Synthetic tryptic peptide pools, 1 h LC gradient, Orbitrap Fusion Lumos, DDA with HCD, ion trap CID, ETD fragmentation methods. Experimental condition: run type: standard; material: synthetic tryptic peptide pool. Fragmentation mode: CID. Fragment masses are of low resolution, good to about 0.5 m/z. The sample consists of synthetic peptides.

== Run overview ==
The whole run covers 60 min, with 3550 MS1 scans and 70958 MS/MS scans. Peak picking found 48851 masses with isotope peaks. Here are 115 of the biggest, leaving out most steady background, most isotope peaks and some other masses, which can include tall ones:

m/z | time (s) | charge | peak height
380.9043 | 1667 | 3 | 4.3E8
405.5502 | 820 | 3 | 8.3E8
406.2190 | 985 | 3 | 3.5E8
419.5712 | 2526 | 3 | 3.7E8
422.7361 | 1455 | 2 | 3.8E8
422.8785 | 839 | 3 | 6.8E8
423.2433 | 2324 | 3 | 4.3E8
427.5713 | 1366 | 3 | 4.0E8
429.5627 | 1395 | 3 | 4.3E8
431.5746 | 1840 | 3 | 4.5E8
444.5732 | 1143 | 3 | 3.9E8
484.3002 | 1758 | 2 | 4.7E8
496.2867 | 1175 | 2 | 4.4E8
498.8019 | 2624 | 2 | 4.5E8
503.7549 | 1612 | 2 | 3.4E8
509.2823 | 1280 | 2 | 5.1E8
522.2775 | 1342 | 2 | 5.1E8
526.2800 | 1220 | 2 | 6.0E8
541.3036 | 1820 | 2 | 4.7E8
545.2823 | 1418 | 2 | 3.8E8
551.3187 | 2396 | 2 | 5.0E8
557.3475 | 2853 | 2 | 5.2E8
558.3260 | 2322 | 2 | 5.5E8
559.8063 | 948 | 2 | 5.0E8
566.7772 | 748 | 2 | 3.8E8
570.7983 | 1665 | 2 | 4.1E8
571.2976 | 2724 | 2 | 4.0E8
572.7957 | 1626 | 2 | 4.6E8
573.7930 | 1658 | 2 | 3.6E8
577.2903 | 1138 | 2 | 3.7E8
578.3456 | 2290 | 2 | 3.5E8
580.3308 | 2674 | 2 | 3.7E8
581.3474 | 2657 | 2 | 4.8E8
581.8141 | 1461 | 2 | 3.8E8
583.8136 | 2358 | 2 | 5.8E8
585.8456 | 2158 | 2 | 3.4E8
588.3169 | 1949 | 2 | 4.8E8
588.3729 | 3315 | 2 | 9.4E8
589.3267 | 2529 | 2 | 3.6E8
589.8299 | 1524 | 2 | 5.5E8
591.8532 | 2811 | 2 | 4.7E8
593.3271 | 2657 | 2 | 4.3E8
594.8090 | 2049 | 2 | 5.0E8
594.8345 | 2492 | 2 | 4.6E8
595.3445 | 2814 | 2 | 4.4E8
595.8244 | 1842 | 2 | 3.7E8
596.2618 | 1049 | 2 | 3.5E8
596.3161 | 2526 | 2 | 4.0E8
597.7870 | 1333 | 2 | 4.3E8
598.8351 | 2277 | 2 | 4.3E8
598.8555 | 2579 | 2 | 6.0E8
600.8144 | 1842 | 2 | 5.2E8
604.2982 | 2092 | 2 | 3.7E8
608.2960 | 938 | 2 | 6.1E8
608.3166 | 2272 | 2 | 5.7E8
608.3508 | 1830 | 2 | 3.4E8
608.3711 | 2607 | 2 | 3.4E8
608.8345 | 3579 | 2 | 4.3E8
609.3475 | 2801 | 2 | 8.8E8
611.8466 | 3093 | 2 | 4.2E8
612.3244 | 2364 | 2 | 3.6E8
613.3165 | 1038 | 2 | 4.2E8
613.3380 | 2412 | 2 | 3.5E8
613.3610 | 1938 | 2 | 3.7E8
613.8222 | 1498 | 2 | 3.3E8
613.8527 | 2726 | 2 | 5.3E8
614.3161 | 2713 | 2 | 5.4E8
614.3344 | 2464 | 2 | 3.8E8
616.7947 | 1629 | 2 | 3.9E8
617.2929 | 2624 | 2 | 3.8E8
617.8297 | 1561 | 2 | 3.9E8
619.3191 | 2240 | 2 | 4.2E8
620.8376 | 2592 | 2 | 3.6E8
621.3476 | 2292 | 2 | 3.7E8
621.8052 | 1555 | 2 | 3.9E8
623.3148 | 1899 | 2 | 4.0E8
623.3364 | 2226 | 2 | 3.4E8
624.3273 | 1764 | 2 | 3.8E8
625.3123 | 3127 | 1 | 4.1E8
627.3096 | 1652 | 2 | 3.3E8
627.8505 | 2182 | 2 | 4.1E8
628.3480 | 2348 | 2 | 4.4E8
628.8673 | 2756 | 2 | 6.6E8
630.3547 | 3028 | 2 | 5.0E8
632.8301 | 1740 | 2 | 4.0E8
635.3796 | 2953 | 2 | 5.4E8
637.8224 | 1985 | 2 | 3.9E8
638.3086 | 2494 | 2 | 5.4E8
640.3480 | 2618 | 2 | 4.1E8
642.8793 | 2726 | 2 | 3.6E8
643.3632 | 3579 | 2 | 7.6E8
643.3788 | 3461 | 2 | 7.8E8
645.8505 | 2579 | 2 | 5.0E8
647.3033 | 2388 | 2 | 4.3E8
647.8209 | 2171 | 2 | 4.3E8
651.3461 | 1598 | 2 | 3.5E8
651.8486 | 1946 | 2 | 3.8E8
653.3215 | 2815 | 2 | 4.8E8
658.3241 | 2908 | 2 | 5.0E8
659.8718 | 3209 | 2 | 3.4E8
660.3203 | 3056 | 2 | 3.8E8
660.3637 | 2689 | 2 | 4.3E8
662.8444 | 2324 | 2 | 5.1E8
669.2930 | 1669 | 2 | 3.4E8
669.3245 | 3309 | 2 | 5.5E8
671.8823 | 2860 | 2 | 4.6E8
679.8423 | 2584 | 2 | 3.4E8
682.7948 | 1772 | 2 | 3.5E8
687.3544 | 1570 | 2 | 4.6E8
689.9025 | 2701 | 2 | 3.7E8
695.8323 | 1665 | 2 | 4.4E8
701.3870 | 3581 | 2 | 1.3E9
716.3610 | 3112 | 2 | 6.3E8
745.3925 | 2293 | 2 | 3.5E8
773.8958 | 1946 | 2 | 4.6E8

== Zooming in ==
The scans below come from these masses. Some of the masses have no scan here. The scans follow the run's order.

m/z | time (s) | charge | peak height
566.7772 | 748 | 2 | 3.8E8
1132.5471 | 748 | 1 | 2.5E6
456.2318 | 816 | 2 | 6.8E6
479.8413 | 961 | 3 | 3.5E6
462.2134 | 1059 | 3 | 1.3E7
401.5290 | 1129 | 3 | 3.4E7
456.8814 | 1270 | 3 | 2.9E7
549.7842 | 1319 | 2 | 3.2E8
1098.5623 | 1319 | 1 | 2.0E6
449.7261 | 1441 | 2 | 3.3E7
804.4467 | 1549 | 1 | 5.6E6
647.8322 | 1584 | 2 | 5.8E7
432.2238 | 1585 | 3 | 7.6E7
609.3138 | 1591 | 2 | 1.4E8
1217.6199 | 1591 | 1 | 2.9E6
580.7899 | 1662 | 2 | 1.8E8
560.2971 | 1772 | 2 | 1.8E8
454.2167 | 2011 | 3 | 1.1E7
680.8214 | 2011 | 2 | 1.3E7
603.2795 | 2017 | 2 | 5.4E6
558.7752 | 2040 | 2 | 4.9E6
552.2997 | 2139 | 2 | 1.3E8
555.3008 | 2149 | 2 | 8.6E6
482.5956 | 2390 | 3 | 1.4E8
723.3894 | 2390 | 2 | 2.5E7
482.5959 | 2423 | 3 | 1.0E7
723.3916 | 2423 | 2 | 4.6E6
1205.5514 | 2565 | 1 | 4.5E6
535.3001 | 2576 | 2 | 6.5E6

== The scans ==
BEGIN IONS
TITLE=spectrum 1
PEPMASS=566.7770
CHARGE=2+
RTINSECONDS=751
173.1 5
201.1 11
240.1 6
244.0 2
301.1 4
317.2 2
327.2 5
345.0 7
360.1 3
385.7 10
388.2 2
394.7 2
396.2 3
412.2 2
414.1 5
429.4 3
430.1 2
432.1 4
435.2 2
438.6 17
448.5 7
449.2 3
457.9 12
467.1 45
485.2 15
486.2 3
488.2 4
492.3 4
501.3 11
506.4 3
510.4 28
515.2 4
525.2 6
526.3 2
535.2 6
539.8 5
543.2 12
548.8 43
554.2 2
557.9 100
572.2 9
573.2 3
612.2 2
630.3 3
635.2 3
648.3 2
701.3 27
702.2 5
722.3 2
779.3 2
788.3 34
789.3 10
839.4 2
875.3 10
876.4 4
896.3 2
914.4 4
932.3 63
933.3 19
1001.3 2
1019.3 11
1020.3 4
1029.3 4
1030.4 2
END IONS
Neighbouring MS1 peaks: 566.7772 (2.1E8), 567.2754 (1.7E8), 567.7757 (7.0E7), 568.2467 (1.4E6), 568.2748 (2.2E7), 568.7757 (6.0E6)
Candidates, best first: {"LSGSSESPSGPK": "99%"}
Explained peaks: 557.9 -> p-H2O^2+ | 932.3 -> y_10 | 467.1 -> y_10^2+ | 788.3 -> y_8 | 510.4 -> y_11^2+ | 701.3 -> y_7 | 933.3 -> y_10 isotope | 438.6 -> y_9^2+ | 485.2 -> y_5 | 457.9 -> y_10-H2O^2+ | 543.2 -> b_6-H2O | 201.1 -> b_2 | 501.3 -> y_11-H2O^2+ | 1019.3 -> y_11 | 385.7 -> y_8-H2O^2+ | 789.3 -> y_8 isotope | 875.3 -> y_9 | 572.2 -> y_6 | 345.0 -> b_4 | 240.1 -> b_3-H2O | 327.2 -> b_4-H2O | 702.2 -> y_7 isotope | 414.1 -> b_5-H2O | 173.1 -> a_2 | 1020.3 -> y_11 isotope | 432.1 -> b_5 | 876.4 -> y_9 isotope | 914.4 -> y_10-H2O | 301.1 -> y_3 | 630.3 -> b_7-H2O | 486.2 -> y_5 isotope | 573.2 -> y_6 isotope | 648.3 -> b_7 | 394.7 -> y_8^2+ | 388.2 -> y_4 | 554.2 -> y_6-H2O | 244.0 -> y_2

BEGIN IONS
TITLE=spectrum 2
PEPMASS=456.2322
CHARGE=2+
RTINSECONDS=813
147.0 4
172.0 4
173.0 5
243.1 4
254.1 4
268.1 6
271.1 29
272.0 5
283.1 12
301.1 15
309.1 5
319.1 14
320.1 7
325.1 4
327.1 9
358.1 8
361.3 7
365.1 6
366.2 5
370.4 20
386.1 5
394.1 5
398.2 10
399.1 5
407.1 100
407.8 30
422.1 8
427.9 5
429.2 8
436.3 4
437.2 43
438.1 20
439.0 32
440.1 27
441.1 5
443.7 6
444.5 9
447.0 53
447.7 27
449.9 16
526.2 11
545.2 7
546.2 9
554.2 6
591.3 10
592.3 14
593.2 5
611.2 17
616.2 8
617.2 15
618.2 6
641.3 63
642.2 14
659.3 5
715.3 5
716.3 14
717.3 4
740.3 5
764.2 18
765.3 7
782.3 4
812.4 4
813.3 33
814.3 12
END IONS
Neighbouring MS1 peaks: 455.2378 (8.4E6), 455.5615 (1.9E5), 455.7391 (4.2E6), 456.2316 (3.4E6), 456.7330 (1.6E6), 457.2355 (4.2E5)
Candidates, best first: {"NGVDGAPGPK": "98%"}
Explained peaks: 641.3 -> y_7 | 447.0 -> p-H2O^2+ | 271.1 -> b_3 | 611.2 -> b_7 | 301.1 -> y_3 | 642.2 -> y_7 isotope | 283.1 -> y_3-H2O | 526.2 -> y_6 | 398.2 -> y_4 | 358.1 -> a_4 | 765.3 -> b_9 | 386.1 -> b_4 | 740.3 -> y_8 | 254.1 -> b_3-NH3 | 172.0 -> b_2 | 243.1 -> a_3 | 147.0 -> y_1

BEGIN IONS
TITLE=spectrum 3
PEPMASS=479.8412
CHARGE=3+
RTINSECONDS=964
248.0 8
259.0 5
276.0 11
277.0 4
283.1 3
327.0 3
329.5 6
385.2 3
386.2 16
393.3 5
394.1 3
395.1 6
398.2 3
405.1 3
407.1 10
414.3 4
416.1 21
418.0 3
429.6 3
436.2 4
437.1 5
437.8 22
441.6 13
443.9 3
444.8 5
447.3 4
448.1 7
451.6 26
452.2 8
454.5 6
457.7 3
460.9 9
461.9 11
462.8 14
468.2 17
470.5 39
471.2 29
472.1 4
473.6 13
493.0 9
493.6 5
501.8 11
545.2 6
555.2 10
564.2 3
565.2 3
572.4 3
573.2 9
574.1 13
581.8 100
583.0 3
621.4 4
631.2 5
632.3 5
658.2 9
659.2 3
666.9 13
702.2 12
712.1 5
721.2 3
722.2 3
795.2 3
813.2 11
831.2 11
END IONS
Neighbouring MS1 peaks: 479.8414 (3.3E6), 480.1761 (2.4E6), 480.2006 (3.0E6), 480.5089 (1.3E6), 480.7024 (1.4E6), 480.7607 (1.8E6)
Candidates, best first: {"DC[Carbamidomethyl]C[Carbamidomethyl]QSEWHC[Carbamidomethyl]R": "99%"}
Explained peaks: 581.8 -> y_8^2+ | 437.8 -> y_6^2+ | 441.6 -> y_9^3+ | 501.8 -> y_7^2+ | 276.0 -> b_2 | 658.2 -> y_4 | 248.0 -> a_2 | 436.2 -> b_3 | 564.2 -> b_4 | 659.2 -> y_4 isotope

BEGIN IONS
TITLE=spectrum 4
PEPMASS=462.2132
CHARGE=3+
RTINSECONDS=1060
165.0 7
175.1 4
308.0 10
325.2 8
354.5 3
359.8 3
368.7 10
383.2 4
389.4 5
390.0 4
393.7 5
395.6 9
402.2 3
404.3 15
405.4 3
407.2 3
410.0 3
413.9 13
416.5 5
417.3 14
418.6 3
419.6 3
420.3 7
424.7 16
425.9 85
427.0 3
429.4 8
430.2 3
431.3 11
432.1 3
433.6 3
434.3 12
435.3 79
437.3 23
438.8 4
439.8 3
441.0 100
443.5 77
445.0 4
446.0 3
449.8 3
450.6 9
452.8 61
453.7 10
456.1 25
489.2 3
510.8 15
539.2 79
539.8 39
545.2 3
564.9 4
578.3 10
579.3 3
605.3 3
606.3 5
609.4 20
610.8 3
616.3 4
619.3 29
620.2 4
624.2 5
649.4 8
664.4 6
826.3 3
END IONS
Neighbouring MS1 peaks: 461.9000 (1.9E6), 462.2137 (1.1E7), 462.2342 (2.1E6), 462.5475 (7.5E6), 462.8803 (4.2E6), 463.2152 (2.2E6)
Candidates, best first: {"M[Oxidation]C[Carbamidomethyl]GFSHAFQKR": "99%"}
Explained peaks: 539.2 -> y_9^2+ | 619.3 -> y_10^2+ | 456.1 -> p-H2O^3+ | 437.3 -> y_7^2+ | 404.3 -> b_7^2+ or b_10^3+ | 510.8 -> y_8^2+ | 431.3 -> y_3 | 308.0 -> b_2 | 368.7 -> b_6^2+ | 578.3 -> y_4 | 325.2 -> y_5^2+ | 649.4 -> y_5 | 393.7 -> y_6^2+ | 175.1 -> y_1 | 579.3 -> y_4 isotope

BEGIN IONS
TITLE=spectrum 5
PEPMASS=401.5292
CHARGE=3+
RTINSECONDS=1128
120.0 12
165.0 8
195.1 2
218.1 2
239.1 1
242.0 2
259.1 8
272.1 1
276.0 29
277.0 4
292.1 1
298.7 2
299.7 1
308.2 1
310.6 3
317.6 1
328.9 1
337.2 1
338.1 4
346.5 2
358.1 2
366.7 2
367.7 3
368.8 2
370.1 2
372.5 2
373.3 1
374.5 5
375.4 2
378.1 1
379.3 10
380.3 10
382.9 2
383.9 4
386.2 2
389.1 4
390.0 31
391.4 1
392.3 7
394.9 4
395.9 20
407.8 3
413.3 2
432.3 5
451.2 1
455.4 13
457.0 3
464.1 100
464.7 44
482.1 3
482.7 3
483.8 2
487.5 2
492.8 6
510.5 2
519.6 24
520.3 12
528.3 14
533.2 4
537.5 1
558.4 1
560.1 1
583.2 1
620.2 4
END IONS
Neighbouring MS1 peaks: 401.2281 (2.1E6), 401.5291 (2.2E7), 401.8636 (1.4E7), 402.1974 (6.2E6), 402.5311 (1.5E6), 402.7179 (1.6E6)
Candidates, best first: {"FQLGHSM[Oxidation]NPR": "99%"}
Explained peaks: 464.1 -> y_8^2+ | 276.0 -> b_2 | 395.9 -> p-H2O^3+ | 528.3 -> y_9^2+ | 455.4 -> y_8-H2O^2+ | 120.0 -> imm F | 379.3 -> y_6^2+ | 259.1 -> b_2-NH3 | 389.1 -> b_3 | 620.2 -> y_5 | 533.2 -> y_4 | 407.8 -> y_7^2+ | 310.6 -> y_5^2+ | 386.2 -> y_3

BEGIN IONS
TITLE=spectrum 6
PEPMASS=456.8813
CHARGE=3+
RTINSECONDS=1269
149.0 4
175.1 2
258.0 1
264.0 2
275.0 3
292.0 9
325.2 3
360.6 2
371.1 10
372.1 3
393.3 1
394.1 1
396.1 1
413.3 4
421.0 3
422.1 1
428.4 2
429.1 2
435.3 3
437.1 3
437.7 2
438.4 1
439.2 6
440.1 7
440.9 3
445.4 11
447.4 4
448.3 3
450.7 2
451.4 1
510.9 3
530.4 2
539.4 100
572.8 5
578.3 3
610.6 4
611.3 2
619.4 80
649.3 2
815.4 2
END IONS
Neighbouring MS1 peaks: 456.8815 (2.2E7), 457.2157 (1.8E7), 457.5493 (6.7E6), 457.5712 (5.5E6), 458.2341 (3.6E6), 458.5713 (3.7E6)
Compared with scan 4, this peptide measures about 16.00 Da lighter. Recurring here: scan 4's y_4, y_5, y_5^2+, y_8^2+, y_9^2+ and y_10^2+. Moved by the same mass, divided by the ion's charge: that scan's b_6^2+ to 360.6.
Candidates, best first: {"MC[Carbamidomethyl]GFSHAFQKR": "99%"}
Explained peaks: 539.4 -> y_9^2+ | 619.4 -> y_10^2+ | 292.0 -> b_2 or b_5^2+ | 510.9 -> y_8^2+ | 578.3 -> y_4 | 325.2 -> y_5^2+ | 360.6 -> b_6^2+ | 649.3 -> y_5

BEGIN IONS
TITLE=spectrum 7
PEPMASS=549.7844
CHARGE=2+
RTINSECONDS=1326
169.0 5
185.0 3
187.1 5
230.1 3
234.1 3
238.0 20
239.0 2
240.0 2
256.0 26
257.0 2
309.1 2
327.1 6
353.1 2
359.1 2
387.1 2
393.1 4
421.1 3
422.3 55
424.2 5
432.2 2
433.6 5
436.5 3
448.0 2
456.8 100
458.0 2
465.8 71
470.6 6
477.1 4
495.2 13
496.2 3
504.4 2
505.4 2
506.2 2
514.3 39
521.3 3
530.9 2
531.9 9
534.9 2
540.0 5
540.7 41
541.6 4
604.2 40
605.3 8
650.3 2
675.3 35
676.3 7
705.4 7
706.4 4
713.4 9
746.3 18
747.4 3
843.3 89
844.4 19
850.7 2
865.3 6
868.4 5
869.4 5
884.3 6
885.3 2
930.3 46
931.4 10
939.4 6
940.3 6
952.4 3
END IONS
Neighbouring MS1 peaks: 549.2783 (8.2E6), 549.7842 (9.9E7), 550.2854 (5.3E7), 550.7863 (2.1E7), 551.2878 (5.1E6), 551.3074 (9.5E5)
Candidates, best first: {"APSPAAPC[Carbamidomethyl]LSK": "99%"}
Explained peaks: 456.8 -> y_9-H2O^2+ | 843.3 -> y_8 | 465.8 -> y_9^2+ | 422.3 -> y_8^2+ | 930.3 -> y_9 | 540.7 -> p-H2O^2+ | 604.2 -> y_5 | 514.3 -> y_10^2+ | 675.3 -> y_6 | 256.0 -> b_3 | 238.0 -> b_3-H2O | 844.4 -> y_8 isotope | 746.3 -> y_7 | 495.2 -> b_6 | 931.4 -> y_9 isotope | 605.3 -> y_5 isotope | 676.3 -> y_6 isotope | 865.3 -> b_9 | 424.2 -> b_5 | 169.0 -> b_2 | 477.1 -> b_6-H2O | 234.1 -> y_2 | 747.4 -> y_7 isotope | 952.4 -> b_10 | 496.2 -> b_6 isotope | 353.1 -> b_4

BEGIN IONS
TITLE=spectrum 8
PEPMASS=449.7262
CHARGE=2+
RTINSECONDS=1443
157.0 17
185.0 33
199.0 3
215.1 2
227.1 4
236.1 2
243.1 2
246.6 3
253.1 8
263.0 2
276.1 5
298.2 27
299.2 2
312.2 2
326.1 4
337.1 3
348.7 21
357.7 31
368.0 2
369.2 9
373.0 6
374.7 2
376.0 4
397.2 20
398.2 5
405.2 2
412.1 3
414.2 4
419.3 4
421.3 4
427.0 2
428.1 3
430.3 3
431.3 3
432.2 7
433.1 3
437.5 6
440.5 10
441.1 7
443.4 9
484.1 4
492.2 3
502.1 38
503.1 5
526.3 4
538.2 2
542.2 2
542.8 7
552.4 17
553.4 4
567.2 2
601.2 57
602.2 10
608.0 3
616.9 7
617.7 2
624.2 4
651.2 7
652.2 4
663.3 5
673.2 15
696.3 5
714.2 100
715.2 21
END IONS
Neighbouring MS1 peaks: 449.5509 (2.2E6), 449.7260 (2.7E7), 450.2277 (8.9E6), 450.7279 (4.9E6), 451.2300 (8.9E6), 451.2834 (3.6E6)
Candidates, best first: {"ALLVEHC[Carbamidomethyl]G": "99%"}
Explained peaks: 714.2 -> y_6 | 601.2 -> y_5 | 502.1 -> y_4 | 185.0 -> b_2 | 357.7 -> y_6^2+ | 298.2 -> b_3 | 348.7 -> y_6-H2O^2+ | 715.2 -> y_6 isotope | 397.2 -> b_4 | 157.0 -> a_2 | 602.2 -> y_5 isotope | 440.5 -> p-H2O^2+ | 373.0 -> y_3 | 696.3 -> y_6-H2O | 398.2 -> b_4 isotope | 503.1 -> y_4 isotope | 663.3 -> b_6 | 526.3 -> b_5 | 484.1 -> y_4-H2O | 236.1 -> y_2

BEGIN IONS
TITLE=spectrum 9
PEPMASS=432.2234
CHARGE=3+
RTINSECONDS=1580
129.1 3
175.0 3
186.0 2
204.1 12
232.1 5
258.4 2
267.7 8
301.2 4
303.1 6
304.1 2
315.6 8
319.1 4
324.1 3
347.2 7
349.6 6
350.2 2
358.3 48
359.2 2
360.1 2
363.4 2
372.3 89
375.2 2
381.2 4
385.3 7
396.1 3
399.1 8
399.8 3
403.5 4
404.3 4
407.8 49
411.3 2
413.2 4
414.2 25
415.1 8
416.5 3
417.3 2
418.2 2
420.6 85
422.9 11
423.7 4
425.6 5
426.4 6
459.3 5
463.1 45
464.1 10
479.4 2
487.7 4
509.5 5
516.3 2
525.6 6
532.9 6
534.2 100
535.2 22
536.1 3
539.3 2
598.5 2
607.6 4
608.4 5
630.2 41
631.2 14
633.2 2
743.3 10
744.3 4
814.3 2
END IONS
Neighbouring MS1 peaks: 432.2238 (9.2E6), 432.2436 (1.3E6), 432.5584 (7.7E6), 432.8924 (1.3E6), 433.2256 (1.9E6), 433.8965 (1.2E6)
Candidates, best first: {"ETFRNLAC[Carbamidomethyl]VGK": "99%"}
Explained peaks: 534.2 -> y_5 or b_4 | 407.8 -> b_7-H2O^2+ | 463.1 -> y_4 | 630.2 -> b_5-H2O or y_6-NH3 | 204.1 -> y_2 | 464.1 -> y_4 isotope | 743.3 -> b_6-H2O | 315.6 -> b_5-H2O^2+ or y_6-NH3^2+ | 303.1 -> y_3 | 459.3 -> y_8^2+ | 744.3 -> b_6-H2O isotope | 129.1 -> y_1-H2O | 324.1 -> y_6^2+ | 186.0 -> y_2-H2O

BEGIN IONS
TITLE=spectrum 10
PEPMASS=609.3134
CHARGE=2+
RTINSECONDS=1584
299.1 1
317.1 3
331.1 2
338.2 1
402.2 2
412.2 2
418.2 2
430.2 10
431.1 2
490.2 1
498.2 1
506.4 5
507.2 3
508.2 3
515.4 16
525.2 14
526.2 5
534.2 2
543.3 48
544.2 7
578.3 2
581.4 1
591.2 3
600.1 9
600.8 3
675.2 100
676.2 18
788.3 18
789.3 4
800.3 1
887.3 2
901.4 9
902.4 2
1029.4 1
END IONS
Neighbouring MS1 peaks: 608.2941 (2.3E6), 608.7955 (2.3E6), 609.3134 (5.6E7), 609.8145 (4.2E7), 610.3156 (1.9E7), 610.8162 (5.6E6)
Candidates, best first: {"TSQLLPC[Carbamidomethyl]SPSK": "99%"}
Explained peaks: 675.2 -> y_6 | 543.3 -> b_5 | 676.2 -> y_6 isotope | 788.3 -> y_7 | 515.4 -> y_9^2+ | 525.2 -> b_5-H2O | 430.2 -> b_4 | 600.1 -> p-H2O^2+ | 901.4 -> y_8 | 544.2 -> b_5 isotope | 506.4 -> y_9-H2O^2+ | 789.3 -> y_7 isotope | 317.1 -> b_3 | 578.3 -> y_5 | 887.3 -> b_8 | 412.2 -> b_4-H2O | 902.4 -> y_8 isotope | 418.2 -> y_4 | 331.1 -> y_3 | 431.1 -> b_4 isotope | 800.3 -> b_7

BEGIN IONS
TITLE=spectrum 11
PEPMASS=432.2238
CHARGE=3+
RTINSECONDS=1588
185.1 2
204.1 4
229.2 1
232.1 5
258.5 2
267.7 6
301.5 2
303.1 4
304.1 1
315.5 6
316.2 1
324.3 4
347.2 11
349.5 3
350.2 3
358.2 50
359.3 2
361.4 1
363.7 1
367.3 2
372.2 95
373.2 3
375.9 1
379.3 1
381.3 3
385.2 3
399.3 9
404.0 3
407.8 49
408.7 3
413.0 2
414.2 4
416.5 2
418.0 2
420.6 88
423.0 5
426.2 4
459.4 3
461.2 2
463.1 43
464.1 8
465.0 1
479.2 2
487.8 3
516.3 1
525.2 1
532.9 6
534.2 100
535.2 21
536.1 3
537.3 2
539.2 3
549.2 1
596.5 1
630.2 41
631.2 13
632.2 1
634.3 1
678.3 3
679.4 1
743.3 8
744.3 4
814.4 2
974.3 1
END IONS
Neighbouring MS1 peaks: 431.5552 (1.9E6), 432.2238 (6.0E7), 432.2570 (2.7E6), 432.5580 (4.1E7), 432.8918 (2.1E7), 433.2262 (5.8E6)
The same precursor as scan 9 and at about the same time. Shared peaks include scan 9's y_2, y_3, y_4, y_6^2+ and y_8^2+.
Candidates, best first: {"ETFRNLAC[Carbamidomethyl]VGK": "99%"}
Explained peaks: 534.2 -> y_5 or b_4 | 407.8 -> b_7-H2O^2+ | 463.1 -> y_4 | 743.3 -> b_6-H2O | 464.1 -> y_4 isotope | 532.9 -> y_9^2+ | 232.1 -> y_4^2+ | 204.1 -> y_2 | 303.1 -> y_3 | 744.3 -> b_6-H2O isotope | 324.3 -> y_6^2+ | 459.4 -> y_8^2+ | 350.2 -> a_3

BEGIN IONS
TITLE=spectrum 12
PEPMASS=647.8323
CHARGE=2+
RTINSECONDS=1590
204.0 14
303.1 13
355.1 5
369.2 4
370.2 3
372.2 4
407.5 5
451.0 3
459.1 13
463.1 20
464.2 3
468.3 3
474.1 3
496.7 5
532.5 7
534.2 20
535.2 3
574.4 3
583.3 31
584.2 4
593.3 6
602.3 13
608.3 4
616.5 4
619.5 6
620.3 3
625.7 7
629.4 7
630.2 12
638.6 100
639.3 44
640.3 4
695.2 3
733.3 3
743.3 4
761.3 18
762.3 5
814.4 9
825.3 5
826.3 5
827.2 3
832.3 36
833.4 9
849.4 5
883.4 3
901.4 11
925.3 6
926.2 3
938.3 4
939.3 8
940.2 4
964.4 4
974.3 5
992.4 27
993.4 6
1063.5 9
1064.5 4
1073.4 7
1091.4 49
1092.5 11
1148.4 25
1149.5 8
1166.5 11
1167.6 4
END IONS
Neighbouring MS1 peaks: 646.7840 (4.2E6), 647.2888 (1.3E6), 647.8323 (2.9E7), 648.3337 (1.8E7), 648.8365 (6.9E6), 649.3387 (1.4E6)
Same neutral mass as scan 11, in a different charge state and at about the same time. The peaks in common include scan 11's y_2, y_3, y_4 and y_8^2+.
Candidates, best first: {"ETFRNLAC[Carbamidomethyl]VGK": "99%"}
Explained peaks: 638.6 -> p-H2O^2+ | 1091.4 -> b_9 | 832.3 -> b_7 | 583.3 -> y_10^2+ | 992.4 -> b_8 | 1148.4 -> b_10 | 534.2 -> b_4 or y_5 | 463.1 -> y_4 | 761.3 -> y_7 or b_6 | 204.0 -> y_2 | 303.1 -> y_3 | 459.1 -> y_8^2+ | 630.2 -> b_5-H2O or y_6-NH3 | 1092.5 -> b_9 isotope | 1063.5 -> a_9 | 814.4 -> b_7-H2O | 833.4 -> b_7 isotope | 1149.5 -> b_10 isotope | 1073.4 -> b_9-H2O | 993.4 -> b_8 isotope | 974.3 -> b_8-H2O | 964.4 -> a_8 | 464.2 -> y_4 isotope | 733.3 -> a_6

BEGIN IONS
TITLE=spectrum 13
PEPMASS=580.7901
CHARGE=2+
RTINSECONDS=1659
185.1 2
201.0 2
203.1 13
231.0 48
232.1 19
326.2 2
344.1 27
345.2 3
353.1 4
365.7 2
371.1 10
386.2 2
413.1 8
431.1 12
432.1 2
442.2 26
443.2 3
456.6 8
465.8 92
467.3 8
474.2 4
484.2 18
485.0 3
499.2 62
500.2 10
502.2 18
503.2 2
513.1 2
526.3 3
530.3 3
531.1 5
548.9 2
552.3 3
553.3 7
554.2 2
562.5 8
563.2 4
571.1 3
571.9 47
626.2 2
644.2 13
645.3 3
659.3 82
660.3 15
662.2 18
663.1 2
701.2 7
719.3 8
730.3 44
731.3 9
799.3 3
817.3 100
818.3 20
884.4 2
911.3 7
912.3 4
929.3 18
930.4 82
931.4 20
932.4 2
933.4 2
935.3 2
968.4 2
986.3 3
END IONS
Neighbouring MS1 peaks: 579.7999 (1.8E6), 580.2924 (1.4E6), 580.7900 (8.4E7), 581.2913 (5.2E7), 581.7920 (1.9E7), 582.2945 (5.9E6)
Candidates, best first: {"TELSAC[Carbamidomethyl]GPLGR": "99%"}
Explained peaks: 817.3 -> y_8 | 465.8 -> y_9^2+ | 659.3 -> y_6 | 930.4 -> y_9 | 499.2 -> y_5 | 231.0 -> b_2 | 571.9 -> p-H2O^2+ | 730.3 -> y_7 | 344.1 -> b_3 | 442.2 -> y_4 | 931.4 -> y_9 isotope | 818.3 -> y_8 isotope | 232.1 -> y_2 | 662.2 -> b_6 | 484.2 -> b_5-H2O | 929.3 -> b_9 | 502.2 -> b_5 | 660.3 -> y_6 isotope | 644.2 -> b_6-H2O | 203.1 -> a_2 | 431.1 -> b_4 | 500.2 -> y_5 isotope | 731.3 -> y_7 isotope | 456.6 -> y_9-H2O^2+ | 719.3 -> b_7 | 413.1 -> b_4-H2O | 701.2 -> b_7-H2O | 911.3 -> b_9-H2O | 474.2 -> a_5 | 345.2 -> y_3 | 645.3 -> b_6-H2O isotope | 443.2 -> y_4 isotope | 986.3 -> b_10 | 485.0 -> b_5-H2O isotope | 530.3 -> y_10^2+ | 432.1 -> b_4 isotope | 503.2 -> b_5 isotope | 663.1 -> b_6 isotope | 365.7 -> y_7^2+ | 968.4 -> b_10-H2O | 326.2 -> b_3-H2O

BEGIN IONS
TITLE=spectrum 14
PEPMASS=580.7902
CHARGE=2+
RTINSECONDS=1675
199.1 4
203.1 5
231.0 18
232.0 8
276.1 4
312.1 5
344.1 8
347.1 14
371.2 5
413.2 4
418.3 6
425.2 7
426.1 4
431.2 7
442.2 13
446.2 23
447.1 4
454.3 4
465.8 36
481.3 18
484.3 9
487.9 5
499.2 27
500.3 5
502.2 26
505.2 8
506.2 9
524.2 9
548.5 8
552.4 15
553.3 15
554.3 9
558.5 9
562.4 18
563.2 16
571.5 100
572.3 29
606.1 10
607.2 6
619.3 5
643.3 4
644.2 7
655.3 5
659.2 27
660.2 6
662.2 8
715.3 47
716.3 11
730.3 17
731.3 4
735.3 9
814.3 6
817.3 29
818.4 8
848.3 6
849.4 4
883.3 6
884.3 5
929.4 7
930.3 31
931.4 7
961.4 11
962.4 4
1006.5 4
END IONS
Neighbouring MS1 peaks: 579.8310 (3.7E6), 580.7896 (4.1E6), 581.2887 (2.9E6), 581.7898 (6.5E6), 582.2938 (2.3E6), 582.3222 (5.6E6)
Same precursor as scan 13 and at about the same time. Shared peaks include that scan's y_2, y_4, y_5, y_6, y_7, y_8, y_9 and y_9^2+.
Candidates, best first: {"TELSAC[Carbamidomethyl]GPLGR": "99%"}
Explained peaks: 571.5 -> p-H2O^2+ | 465.8 -> y_9^2+ | 930.3 -> y_9 | 817.3 -> y_8 | 659.2 -> y_6 | 499.2 -> y_5 | 502.2 -> b_5 | 231.0 -> b_2 | 730.3 -> y_7 | 442.2 -> y_4 | 484.3 -> b_5-H2O | 662.2 -> b_6 | 818.4 -> y_8 isotope | 344.1 -> b_3 | 232.0 -> y_2 | 931.4 -> y_9 isotope | 425.2 -> y_4-NH3 | 644.2 -> b_6-H2O | 929.4 -> b_9 | 431.2 -> b_4 | 660.2 -> y_6 isotope | 500.3 -> y_5 isotope | 203.1 -> a_2 | 413.2 -> b_4-H2O | 731.3 -> y_7 isotope

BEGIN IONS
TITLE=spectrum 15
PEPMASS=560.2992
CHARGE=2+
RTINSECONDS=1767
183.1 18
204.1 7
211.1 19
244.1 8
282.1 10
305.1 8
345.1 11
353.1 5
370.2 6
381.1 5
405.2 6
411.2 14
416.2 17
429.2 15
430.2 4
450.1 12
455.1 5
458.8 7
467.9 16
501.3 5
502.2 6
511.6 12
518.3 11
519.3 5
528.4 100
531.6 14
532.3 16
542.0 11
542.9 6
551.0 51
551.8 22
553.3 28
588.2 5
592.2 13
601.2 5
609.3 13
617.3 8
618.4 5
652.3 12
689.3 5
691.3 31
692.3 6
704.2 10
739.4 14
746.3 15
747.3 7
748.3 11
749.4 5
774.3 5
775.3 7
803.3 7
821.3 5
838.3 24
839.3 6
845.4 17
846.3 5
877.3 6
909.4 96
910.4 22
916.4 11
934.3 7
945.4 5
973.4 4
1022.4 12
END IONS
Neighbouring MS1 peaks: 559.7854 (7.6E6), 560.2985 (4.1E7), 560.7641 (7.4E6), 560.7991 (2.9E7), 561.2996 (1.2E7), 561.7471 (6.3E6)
Candidates, best first: {"PLAM[Oxidation]YPNLGK": "99%"}
Explained peaks: 528.4 -> y_5 | 909.4 -> y_8 | 551.0 -> p-H2O^2+ | 691.3 -> y_6 | 838.3 -> y_7 | 910.4 -> y_8 isotope | 211.1 -> b_2 | 183.1 -> a_2 | 429.2 -> b_4 | 411.2 -> b_4-H2O | 592.2 -> b_5 | 1022.4 -> y_9 | 916.4 -> b_8 | 282.1 -> b_3 | 204.1 -> y_2 | 803.3 -> b_7 | 775.3 -> a_7 | 839.3 -> y_7 isotope | 692.3 -> y_6 isotope | 821.3 -> y_7-NH3 | 689.3 -> b_6 | 455.1 -> y_8^2+ | 430.2 -> b_4 isotope | 973.4 -> b_9

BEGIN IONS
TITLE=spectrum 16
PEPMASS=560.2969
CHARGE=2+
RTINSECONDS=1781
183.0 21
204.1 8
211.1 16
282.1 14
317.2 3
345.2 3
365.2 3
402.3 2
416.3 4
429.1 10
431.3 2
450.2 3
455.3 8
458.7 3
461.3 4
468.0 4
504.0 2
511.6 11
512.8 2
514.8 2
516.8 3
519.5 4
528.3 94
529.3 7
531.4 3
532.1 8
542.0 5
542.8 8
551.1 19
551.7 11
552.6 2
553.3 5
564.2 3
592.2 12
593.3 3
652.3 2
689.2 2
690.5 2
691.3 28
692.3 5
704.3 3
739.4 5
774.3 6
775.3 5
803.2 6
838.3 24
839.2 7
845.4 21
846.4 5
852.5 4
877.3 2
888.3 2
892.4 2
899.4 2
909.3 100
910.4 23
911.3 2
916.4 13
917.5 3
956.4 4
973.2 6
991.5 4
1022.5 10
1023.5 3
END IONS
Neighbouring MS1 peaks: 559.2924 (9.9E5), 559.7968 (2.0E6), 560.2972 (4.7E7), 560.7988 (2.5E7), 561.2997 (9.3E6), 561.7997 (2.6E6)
The same precursor as scan 15 and at about the same time. Recurring here: scan 15's b_9, y_2, y_5, y_6, y_7, y_8, y_8^2+ and y_9.
Candidates, best first: {"PLAM[Oxidation]YPNLGK": "99%"}
Explained peaks: 909.3 -> y_8 | 528.3 -> y_5 | 691.3 -> y_6 | 838.3 -> y_7 | 910.4 -> y_8 isotope | 183.0 -> a_2 | 551.1 -> p-H2O^2+ | 211.1 -> b_2 | 282.1 -> b_3 | 916.4 -> b_8 | 592.2 -> b_5 | 511.6 -> y_9^2+ | 1022.5 -> y_9 | 429.1 -> b_4 | 204.1 -> y_2 | 455.3 -> y_8^2+ | 839.2 -> y_7 isotope | 529.3 -> y_5 isotope | 803.2 -> b_7 | 973.2 -> b_9 | 692.3 -> y_6 isotope | 956.4 -> b_9-NH3 | 917.5 -> b_8 isotope | 1023.5 -> y_9 isotope | 317.2 -> y_3 | 564.2 -> a_5 | 593.3 -> b_5 isotope | 892.4 -> y_8-NH3 | 689.2 -> b_6

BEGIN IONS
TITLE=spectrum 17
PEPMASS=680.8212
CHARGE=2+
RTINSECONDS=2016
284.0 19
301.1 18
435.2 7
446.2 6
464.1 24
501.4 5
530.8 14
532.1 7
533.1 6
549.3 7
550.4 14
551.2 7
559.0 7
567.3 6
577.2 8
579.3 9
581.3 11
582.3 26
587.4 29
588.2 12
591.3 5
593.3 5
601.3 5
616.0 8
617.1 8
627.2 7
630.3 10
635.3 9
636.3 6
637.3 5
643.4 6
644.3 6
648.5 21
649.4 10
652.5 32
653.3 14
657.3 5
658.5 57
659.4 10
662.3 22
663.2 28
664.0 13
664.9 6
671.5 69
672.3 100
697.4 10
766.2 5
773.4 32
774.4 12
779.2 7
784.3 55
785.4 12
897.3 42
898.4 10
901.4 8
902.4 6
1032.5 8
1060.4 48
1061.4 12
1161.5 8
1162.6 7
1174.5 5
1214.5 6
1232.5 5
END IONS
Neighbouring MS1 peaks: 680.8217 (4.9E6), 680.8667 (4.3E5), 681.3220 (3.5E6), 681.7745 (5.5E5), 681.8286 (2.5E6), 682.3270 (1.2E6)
Candidates, best first: {"WNYISDFC[Carbamidomethyl]KK": "99%"}
Explained peaks: 671.5 -> p-H2O^2+ | 784.3 -> y_6 | 1060.4 -> y_8 | 897.3 -> y_7 | 582.3 -> y_4 | 464.1 -> b_3 | 284.0 -> b_2-NH3 | 301.1 -> b_2 | 530.8 -> y_8^2+ | 785.4 -> y_6 isotope | 1061.4 -> y_8 isotope | 898.4 -> y_7 isotope | 697.4 -> y_5 | 577.2 -> b_4 | 779.2 -> b_6 | 435.2 -> y_3 | 549.3 -> a_4 | 446.2 -> b_3-H2O | 1214.5 -> b_9 | 766.2 -> y_6-H2O | 1174.5 -> y_9

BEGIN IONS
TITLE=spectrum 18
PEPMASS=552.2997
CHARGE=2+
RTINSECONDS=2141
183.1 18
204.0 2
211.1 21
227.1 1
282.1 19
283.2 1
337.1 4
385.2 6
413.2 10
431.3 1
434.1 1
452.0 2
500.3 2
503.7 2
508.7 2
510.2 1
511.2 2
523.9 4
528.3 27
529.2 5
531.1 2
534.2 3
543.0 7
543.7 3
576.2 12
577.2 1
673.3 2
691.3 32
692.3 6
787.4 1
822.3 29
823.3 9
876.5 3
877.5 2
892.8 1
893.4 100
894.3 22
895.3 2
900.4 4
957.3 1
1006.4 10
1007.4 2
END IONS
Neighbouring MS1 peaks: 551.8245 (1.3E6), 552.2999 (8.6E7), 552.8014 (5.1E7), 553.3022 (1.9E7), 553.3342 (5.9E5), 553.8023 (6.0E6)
Relative to scan 16, this peptide measures about 15.99 Da lighter. The peaks in common include that scan's b_2, b_3, y_2, y_5 and y_6. Moved by the same mass: that scan's b_4 to 413.2, b_5 to 576.2, b_6 to 673.3, b_8 to 900.4, y_7 to 822.3.
Candidates, best first: {"PLAMYPNLGK": "99%"}
Explained peaks: 893.4 -> y_8 | 691.3 -> y_6 | 822.3 -> y_7 | 528.3 -> y_5 | 894.3 -> y_8 isotope | 211.1 -> b_2 | 282.1 -> b_3 | 183.1 -> a_2 | 576.2 -> b_5 | 413.2 -> b_4 | 1006.4 -> y_9 | 823.3 -> y_7 isotope | 385.2 -> a_4 | 692.3 -> y_6 isotope | 529.2 -> y_5 isotope | 900.4 -> b_8 | 876.5 -> y_8-NH3 | 1007.4 -> y_9 isotope | 673.3 -> b_6 | 204.0 -> y_2 | 877.5 -> y_8-NH3 isotope | 577.2 -> b_5 isotope

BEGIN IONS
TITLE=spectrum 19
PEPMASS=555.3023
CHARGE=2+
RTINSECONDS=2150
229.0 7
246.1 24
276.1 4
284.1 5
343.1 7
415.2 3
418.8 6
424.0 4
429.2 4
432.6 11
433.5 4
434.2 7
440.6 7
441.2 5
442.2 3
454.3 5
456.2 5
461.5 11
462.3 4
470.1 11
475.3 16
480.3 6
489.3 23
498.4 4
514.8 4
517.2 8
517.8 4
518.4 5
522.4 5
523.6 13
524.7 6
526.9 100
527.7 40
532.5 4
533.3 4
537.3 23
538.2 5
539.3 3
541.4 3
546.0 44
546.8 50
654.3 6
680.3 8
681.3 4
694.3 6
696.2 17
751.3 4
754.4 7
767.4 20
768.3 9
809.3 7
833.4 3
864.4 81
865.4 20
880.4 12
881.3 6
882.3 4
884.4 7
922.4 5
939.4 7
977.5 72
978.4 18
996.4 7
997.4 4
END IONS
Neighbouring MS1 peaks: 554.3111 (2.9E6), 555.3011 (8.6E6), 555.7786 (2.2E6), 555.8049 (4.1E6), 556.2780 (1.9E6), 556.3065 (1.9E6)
Candidates, best first: {"IGGDLTHGIIN": "99%"}
Explained peaks: 864.4 -> b_9 | 977.5 -> b_10 | 546.0 -> p-H2O^2+ | 246.1 -> y_2 | 489.3 -> b_10^2+ | 865.4 -> b_9 isotope | 767.4 -> y_7 | 978.4 -> b_10 isotope | 470.1 -> y_9^2+ | 768.3 -> y_7 isotope | 229.0 -> y_2-NH3 | 996.4 -> y_10 | 343.1 -> b_4 | 939.4 -> y_9 | 654.3 -> y_6 | 694.3 -> b_7 | 456.2 -> b_5 | 922.4 -> y_9-NH3 | 997.4 -> y_10 isotope | 751.3 -> b_8

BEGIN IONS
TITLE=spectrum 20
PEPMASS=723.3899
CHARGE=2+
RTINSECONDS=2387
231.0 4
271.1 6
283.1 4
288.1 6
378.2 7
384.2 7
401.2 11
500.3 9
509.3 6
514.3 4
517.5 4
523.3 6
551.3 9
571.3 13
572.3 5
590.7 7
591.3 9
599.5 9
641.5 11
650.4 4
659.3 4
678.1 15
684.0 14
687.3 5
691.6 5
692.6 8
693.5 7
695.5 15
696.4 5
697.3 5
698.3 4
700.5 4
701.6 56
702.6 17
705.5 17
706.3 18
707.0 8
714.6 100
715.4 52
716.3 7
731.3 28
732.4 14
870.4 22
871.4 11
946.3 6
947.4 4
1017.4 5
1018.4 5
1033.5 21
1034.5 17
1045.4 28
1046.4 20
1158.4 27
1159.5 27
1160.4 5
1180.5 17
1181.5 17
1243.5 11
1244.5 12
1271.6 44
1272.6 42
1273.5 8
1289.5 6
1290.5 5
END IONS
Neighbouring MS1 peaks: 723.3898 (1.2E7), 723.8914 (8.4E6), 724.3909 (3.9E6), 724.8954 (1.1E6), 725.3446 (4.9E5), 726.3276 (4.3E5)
Candidates, best first: {"FTFYRC[Carbamidomethyl]AVLLR": "99%"}
Explained peaks: 714.6 -> p-H2O^2+ | 715.4 -> b_5 | 1271.6 -> b_10 | 1272.6 -> b_10 isotope | 731.3 -> y_6 | 1045.4 -> b_8 | 1158.4 -> b_9 | 870.4 -> y_7-NH3 | 1033.5 -> y_8-NH3 | 1046.4 -> b_8 isotope | 1180.5 -> y_9-NH3 | 1034.5 -> y_8-NH3 isotope | 732.4 -> y_6 isotope | 571.3 -> y_5 | 401.2 -> y_3 | 871.4 -> y_7-NH3 isotope | 599.5 -> y_9^2+ | 500.3 -> y_4 | 384.2 -> y_3-NH3 | 716.3 -> b_5 isotope | 378.2 -> b_3-H2O | 946.3 -> b_7 | 288.1 -> y_2 | 271.1 -> y_2-NH3 | 572.3 -> y_5 isotope | 1017.4 -> a_8 | 687.3 -> a_5 | 697.3 -> b_5-H2O | 947.4 -> b_7 isotope | 231.0 -> b_2-H2O

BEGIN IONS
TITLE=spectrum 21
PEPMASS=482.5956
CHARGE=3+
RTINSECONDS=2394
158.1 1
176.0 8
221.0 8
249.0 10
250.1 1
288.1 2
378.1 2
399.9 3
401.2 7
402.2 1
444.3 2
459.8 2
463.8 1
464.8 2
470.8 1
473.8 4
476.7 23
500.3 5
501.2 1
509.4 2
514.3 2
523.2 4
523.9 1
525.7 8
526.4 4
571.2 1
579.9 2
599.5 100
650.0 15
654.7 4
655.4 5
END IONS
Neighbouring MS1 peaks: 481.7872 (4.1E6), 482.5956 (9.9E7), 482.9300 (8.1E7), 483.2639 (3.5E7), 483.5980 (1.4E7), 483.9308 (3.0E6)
The same neutral mass as scan 20, in a different charge state and at about the same time. Recurring here: that scan's y_3, y_4 and y_9^2+.
Candidates, best first: {"FTFYRC[Carbamidomethyl]AVLLR": "99%"}
Explained peaks: 599.5 -> y_9^2+ | 476.7 -> p-H2O^3+ | 650.0 -> y_10^2+ | 249.0 -> b_2 | 221.0 -> a_2 | 525.7 -> y_8^2+ | 401.2 -> y_3 | 500.3 -> y_4 | 523.2 -> b_8^2+ | 473.8 -> b_7^2+ | 444.3 -> y_7^2+ | 464.8 -> b_7-H2O^2+ | 378.1 -> b_3-H2O | 579.9 -> b_9^2+ | 501.2 -> y_4 isotope | 402.2 -> y_3 isotope

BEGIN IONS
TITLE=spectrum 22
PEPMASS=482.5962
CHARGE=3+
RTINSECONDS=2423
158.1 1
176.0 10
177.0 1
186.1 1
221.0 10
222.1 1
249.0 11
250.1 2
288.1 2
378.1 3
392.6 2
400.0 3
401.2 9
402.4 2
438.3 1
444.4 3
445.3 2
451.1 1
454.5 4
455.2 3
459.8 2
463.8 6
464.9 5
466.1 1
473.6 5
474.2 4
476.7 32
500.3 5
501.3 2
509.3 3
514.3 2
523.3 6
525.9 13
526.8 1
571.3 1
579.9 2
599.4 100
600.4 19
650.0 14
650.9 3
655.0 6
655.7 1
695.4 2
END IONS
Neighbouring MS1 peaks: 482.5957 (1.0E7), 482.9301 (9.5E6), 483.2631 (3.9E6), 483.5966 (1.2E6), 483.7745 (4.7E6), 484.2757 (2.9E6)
Same neutral mass as scan 20, at another charge. Shared peaks include that scan's y_3, y_4 and y_9^2+.
Candidates, best first: {"FTFYRC[Carbamidomethyl]AVLLR": "99%"}
Explained peaks: 599.4 -> y_9^2+ | 476.7 -> p-H2O^3+ | 650.0 -> y_10^2+ | 525.9 -> y_8^2+ | 249.0 -> b_2 | 221.0 -> a_2 | 401.2 -> y_3 | 523.3 -> b_8^2+ | 473.6 -> b_7^2+ | 500.3 -> y_4 | 444.4 -> y_7^2+ | 378.1 -> b_3-H2O | 514.3 -> b_8-H2O^2+ | 402.4 -> y_3 isotope | 501.3 -> y_4 isotope

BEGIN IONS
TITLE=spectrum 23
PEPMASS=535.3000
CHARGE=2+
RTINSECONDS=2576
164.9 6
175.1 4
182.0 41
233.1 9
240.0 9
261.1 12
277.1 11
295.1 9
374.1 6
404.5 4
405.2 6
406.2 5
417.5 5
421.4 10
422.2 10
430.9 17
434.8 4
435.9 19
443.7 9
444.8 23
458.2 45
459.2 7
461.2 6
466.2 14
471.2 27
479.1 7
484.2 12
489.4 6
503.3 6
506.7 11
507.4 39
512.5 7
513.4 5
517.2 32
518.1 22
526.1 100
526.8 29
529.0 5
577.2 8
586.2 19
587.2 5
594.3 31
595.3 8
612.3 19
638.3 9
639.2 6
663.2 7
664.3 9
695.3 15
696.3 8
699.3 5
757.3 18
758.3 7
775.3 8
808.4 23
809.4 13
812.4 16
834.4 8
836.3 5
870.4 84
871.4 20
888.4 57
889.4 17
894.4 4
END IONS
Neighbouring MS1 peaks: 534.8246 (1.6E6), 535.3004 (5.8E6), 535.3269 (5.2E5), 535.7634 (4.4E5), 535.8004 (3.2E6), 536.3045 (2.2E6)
Candidates, best first: {"EKLLQYLY": "99%"}
Explained peaks: 526.1 -> p-H2O^2+ | 870.4 -> b_7-H2O | 888.4 -> b_7 | 458.2 -> y_3 | 182.0 -> y_1 | 594.3 -> b_5-H2O | 444.8 -> b_7^2+ | 612.3 -> b_5 | 586.2 -> y_4 | 757.3 -> b_6-H2O | 889.4 -> b_7 isotope | 812.4 -> y_6 | 466.2 -> b_4-H2O | 484.2 -> b_4 | 277.1 -> y_2-H2O | 295.1 -> y_2 | 240.0 -> b_2-H2O | 775.3 -> b_6 | 459.2 -> y_3 isotope | 164.9 -> y_1-NH3 | 699.3 -> y_5 | 587.2 -> y_4 isotope

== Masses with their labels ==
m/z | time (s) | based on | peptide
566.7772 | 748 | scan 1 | LSGSSESPSGPK
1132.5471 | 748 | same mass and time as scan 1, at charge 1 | LSGSSESPSGPK
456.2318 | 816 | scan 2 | NGVDGAPGPK
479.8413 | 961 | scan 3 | DC[Carbamidomethyl]C[Carbamidomethyl]QSEWHC[Carbamidomethyl]R
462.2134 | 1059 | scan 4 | M[Oxidation]C[Carbamidomethyl]GFSHAFQKR
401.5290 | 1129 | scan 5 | FQLGHSM[Oxidation]NPR
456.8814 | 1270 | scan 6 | MC[Carbamidomethyl]GFSHAFQKR
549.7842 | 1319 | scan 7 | APSPAAPC[Carbamidomethyl]LSK
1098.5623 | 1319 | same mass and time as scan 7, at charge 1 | APSPAAPC[Carbamidomethyl]LSK
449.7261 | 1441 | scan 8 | ALLVEHC[Carbamidomethyl]G
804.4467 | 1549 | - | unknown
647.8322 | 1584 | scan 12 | ETFRNLAC[Carbamidomethyl]VGK
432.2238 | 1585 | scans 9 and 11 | ETFRNLAC[Carbamidomethyl]VGK
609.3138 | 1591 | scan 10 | TSQLLPC[Carbamidomethyl]SPSK
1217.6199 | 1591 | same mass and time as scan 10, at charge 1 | TSQLLPC[Carbamidomethyl]SPSK
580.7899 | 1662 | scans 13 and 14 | TELSAC[Carbamidomethyl]GPLGR
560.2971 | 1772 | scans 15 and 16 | PLAM[Oxidation]YPNLGK
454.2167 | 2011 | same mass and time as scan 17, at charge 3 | WNYISDFC[Carbamidomethyl]KK
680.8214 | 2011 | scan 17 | WNYISDFC[Carbamidomethyl]KK
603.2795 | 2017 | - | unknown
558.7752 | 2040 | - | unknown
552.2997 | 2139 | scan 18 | PLAMYPNLGK
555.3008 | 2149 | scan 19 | IGGDLTHGIIN
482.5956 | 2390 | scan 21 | FTFYRC[Carbamidomethyl]AVLLR
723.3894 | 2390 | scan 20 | FTFYRC[Carbamidomethyl]AVLLR
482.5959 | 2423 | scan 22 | FTFYRC[Carbamidomethyl]AVLLR
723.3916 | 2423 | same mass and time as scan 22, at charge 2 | FTFYRC[Carbamidomethyl]AVLLR
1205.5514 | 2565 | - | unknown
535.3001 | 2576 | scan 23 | EKLLQYLY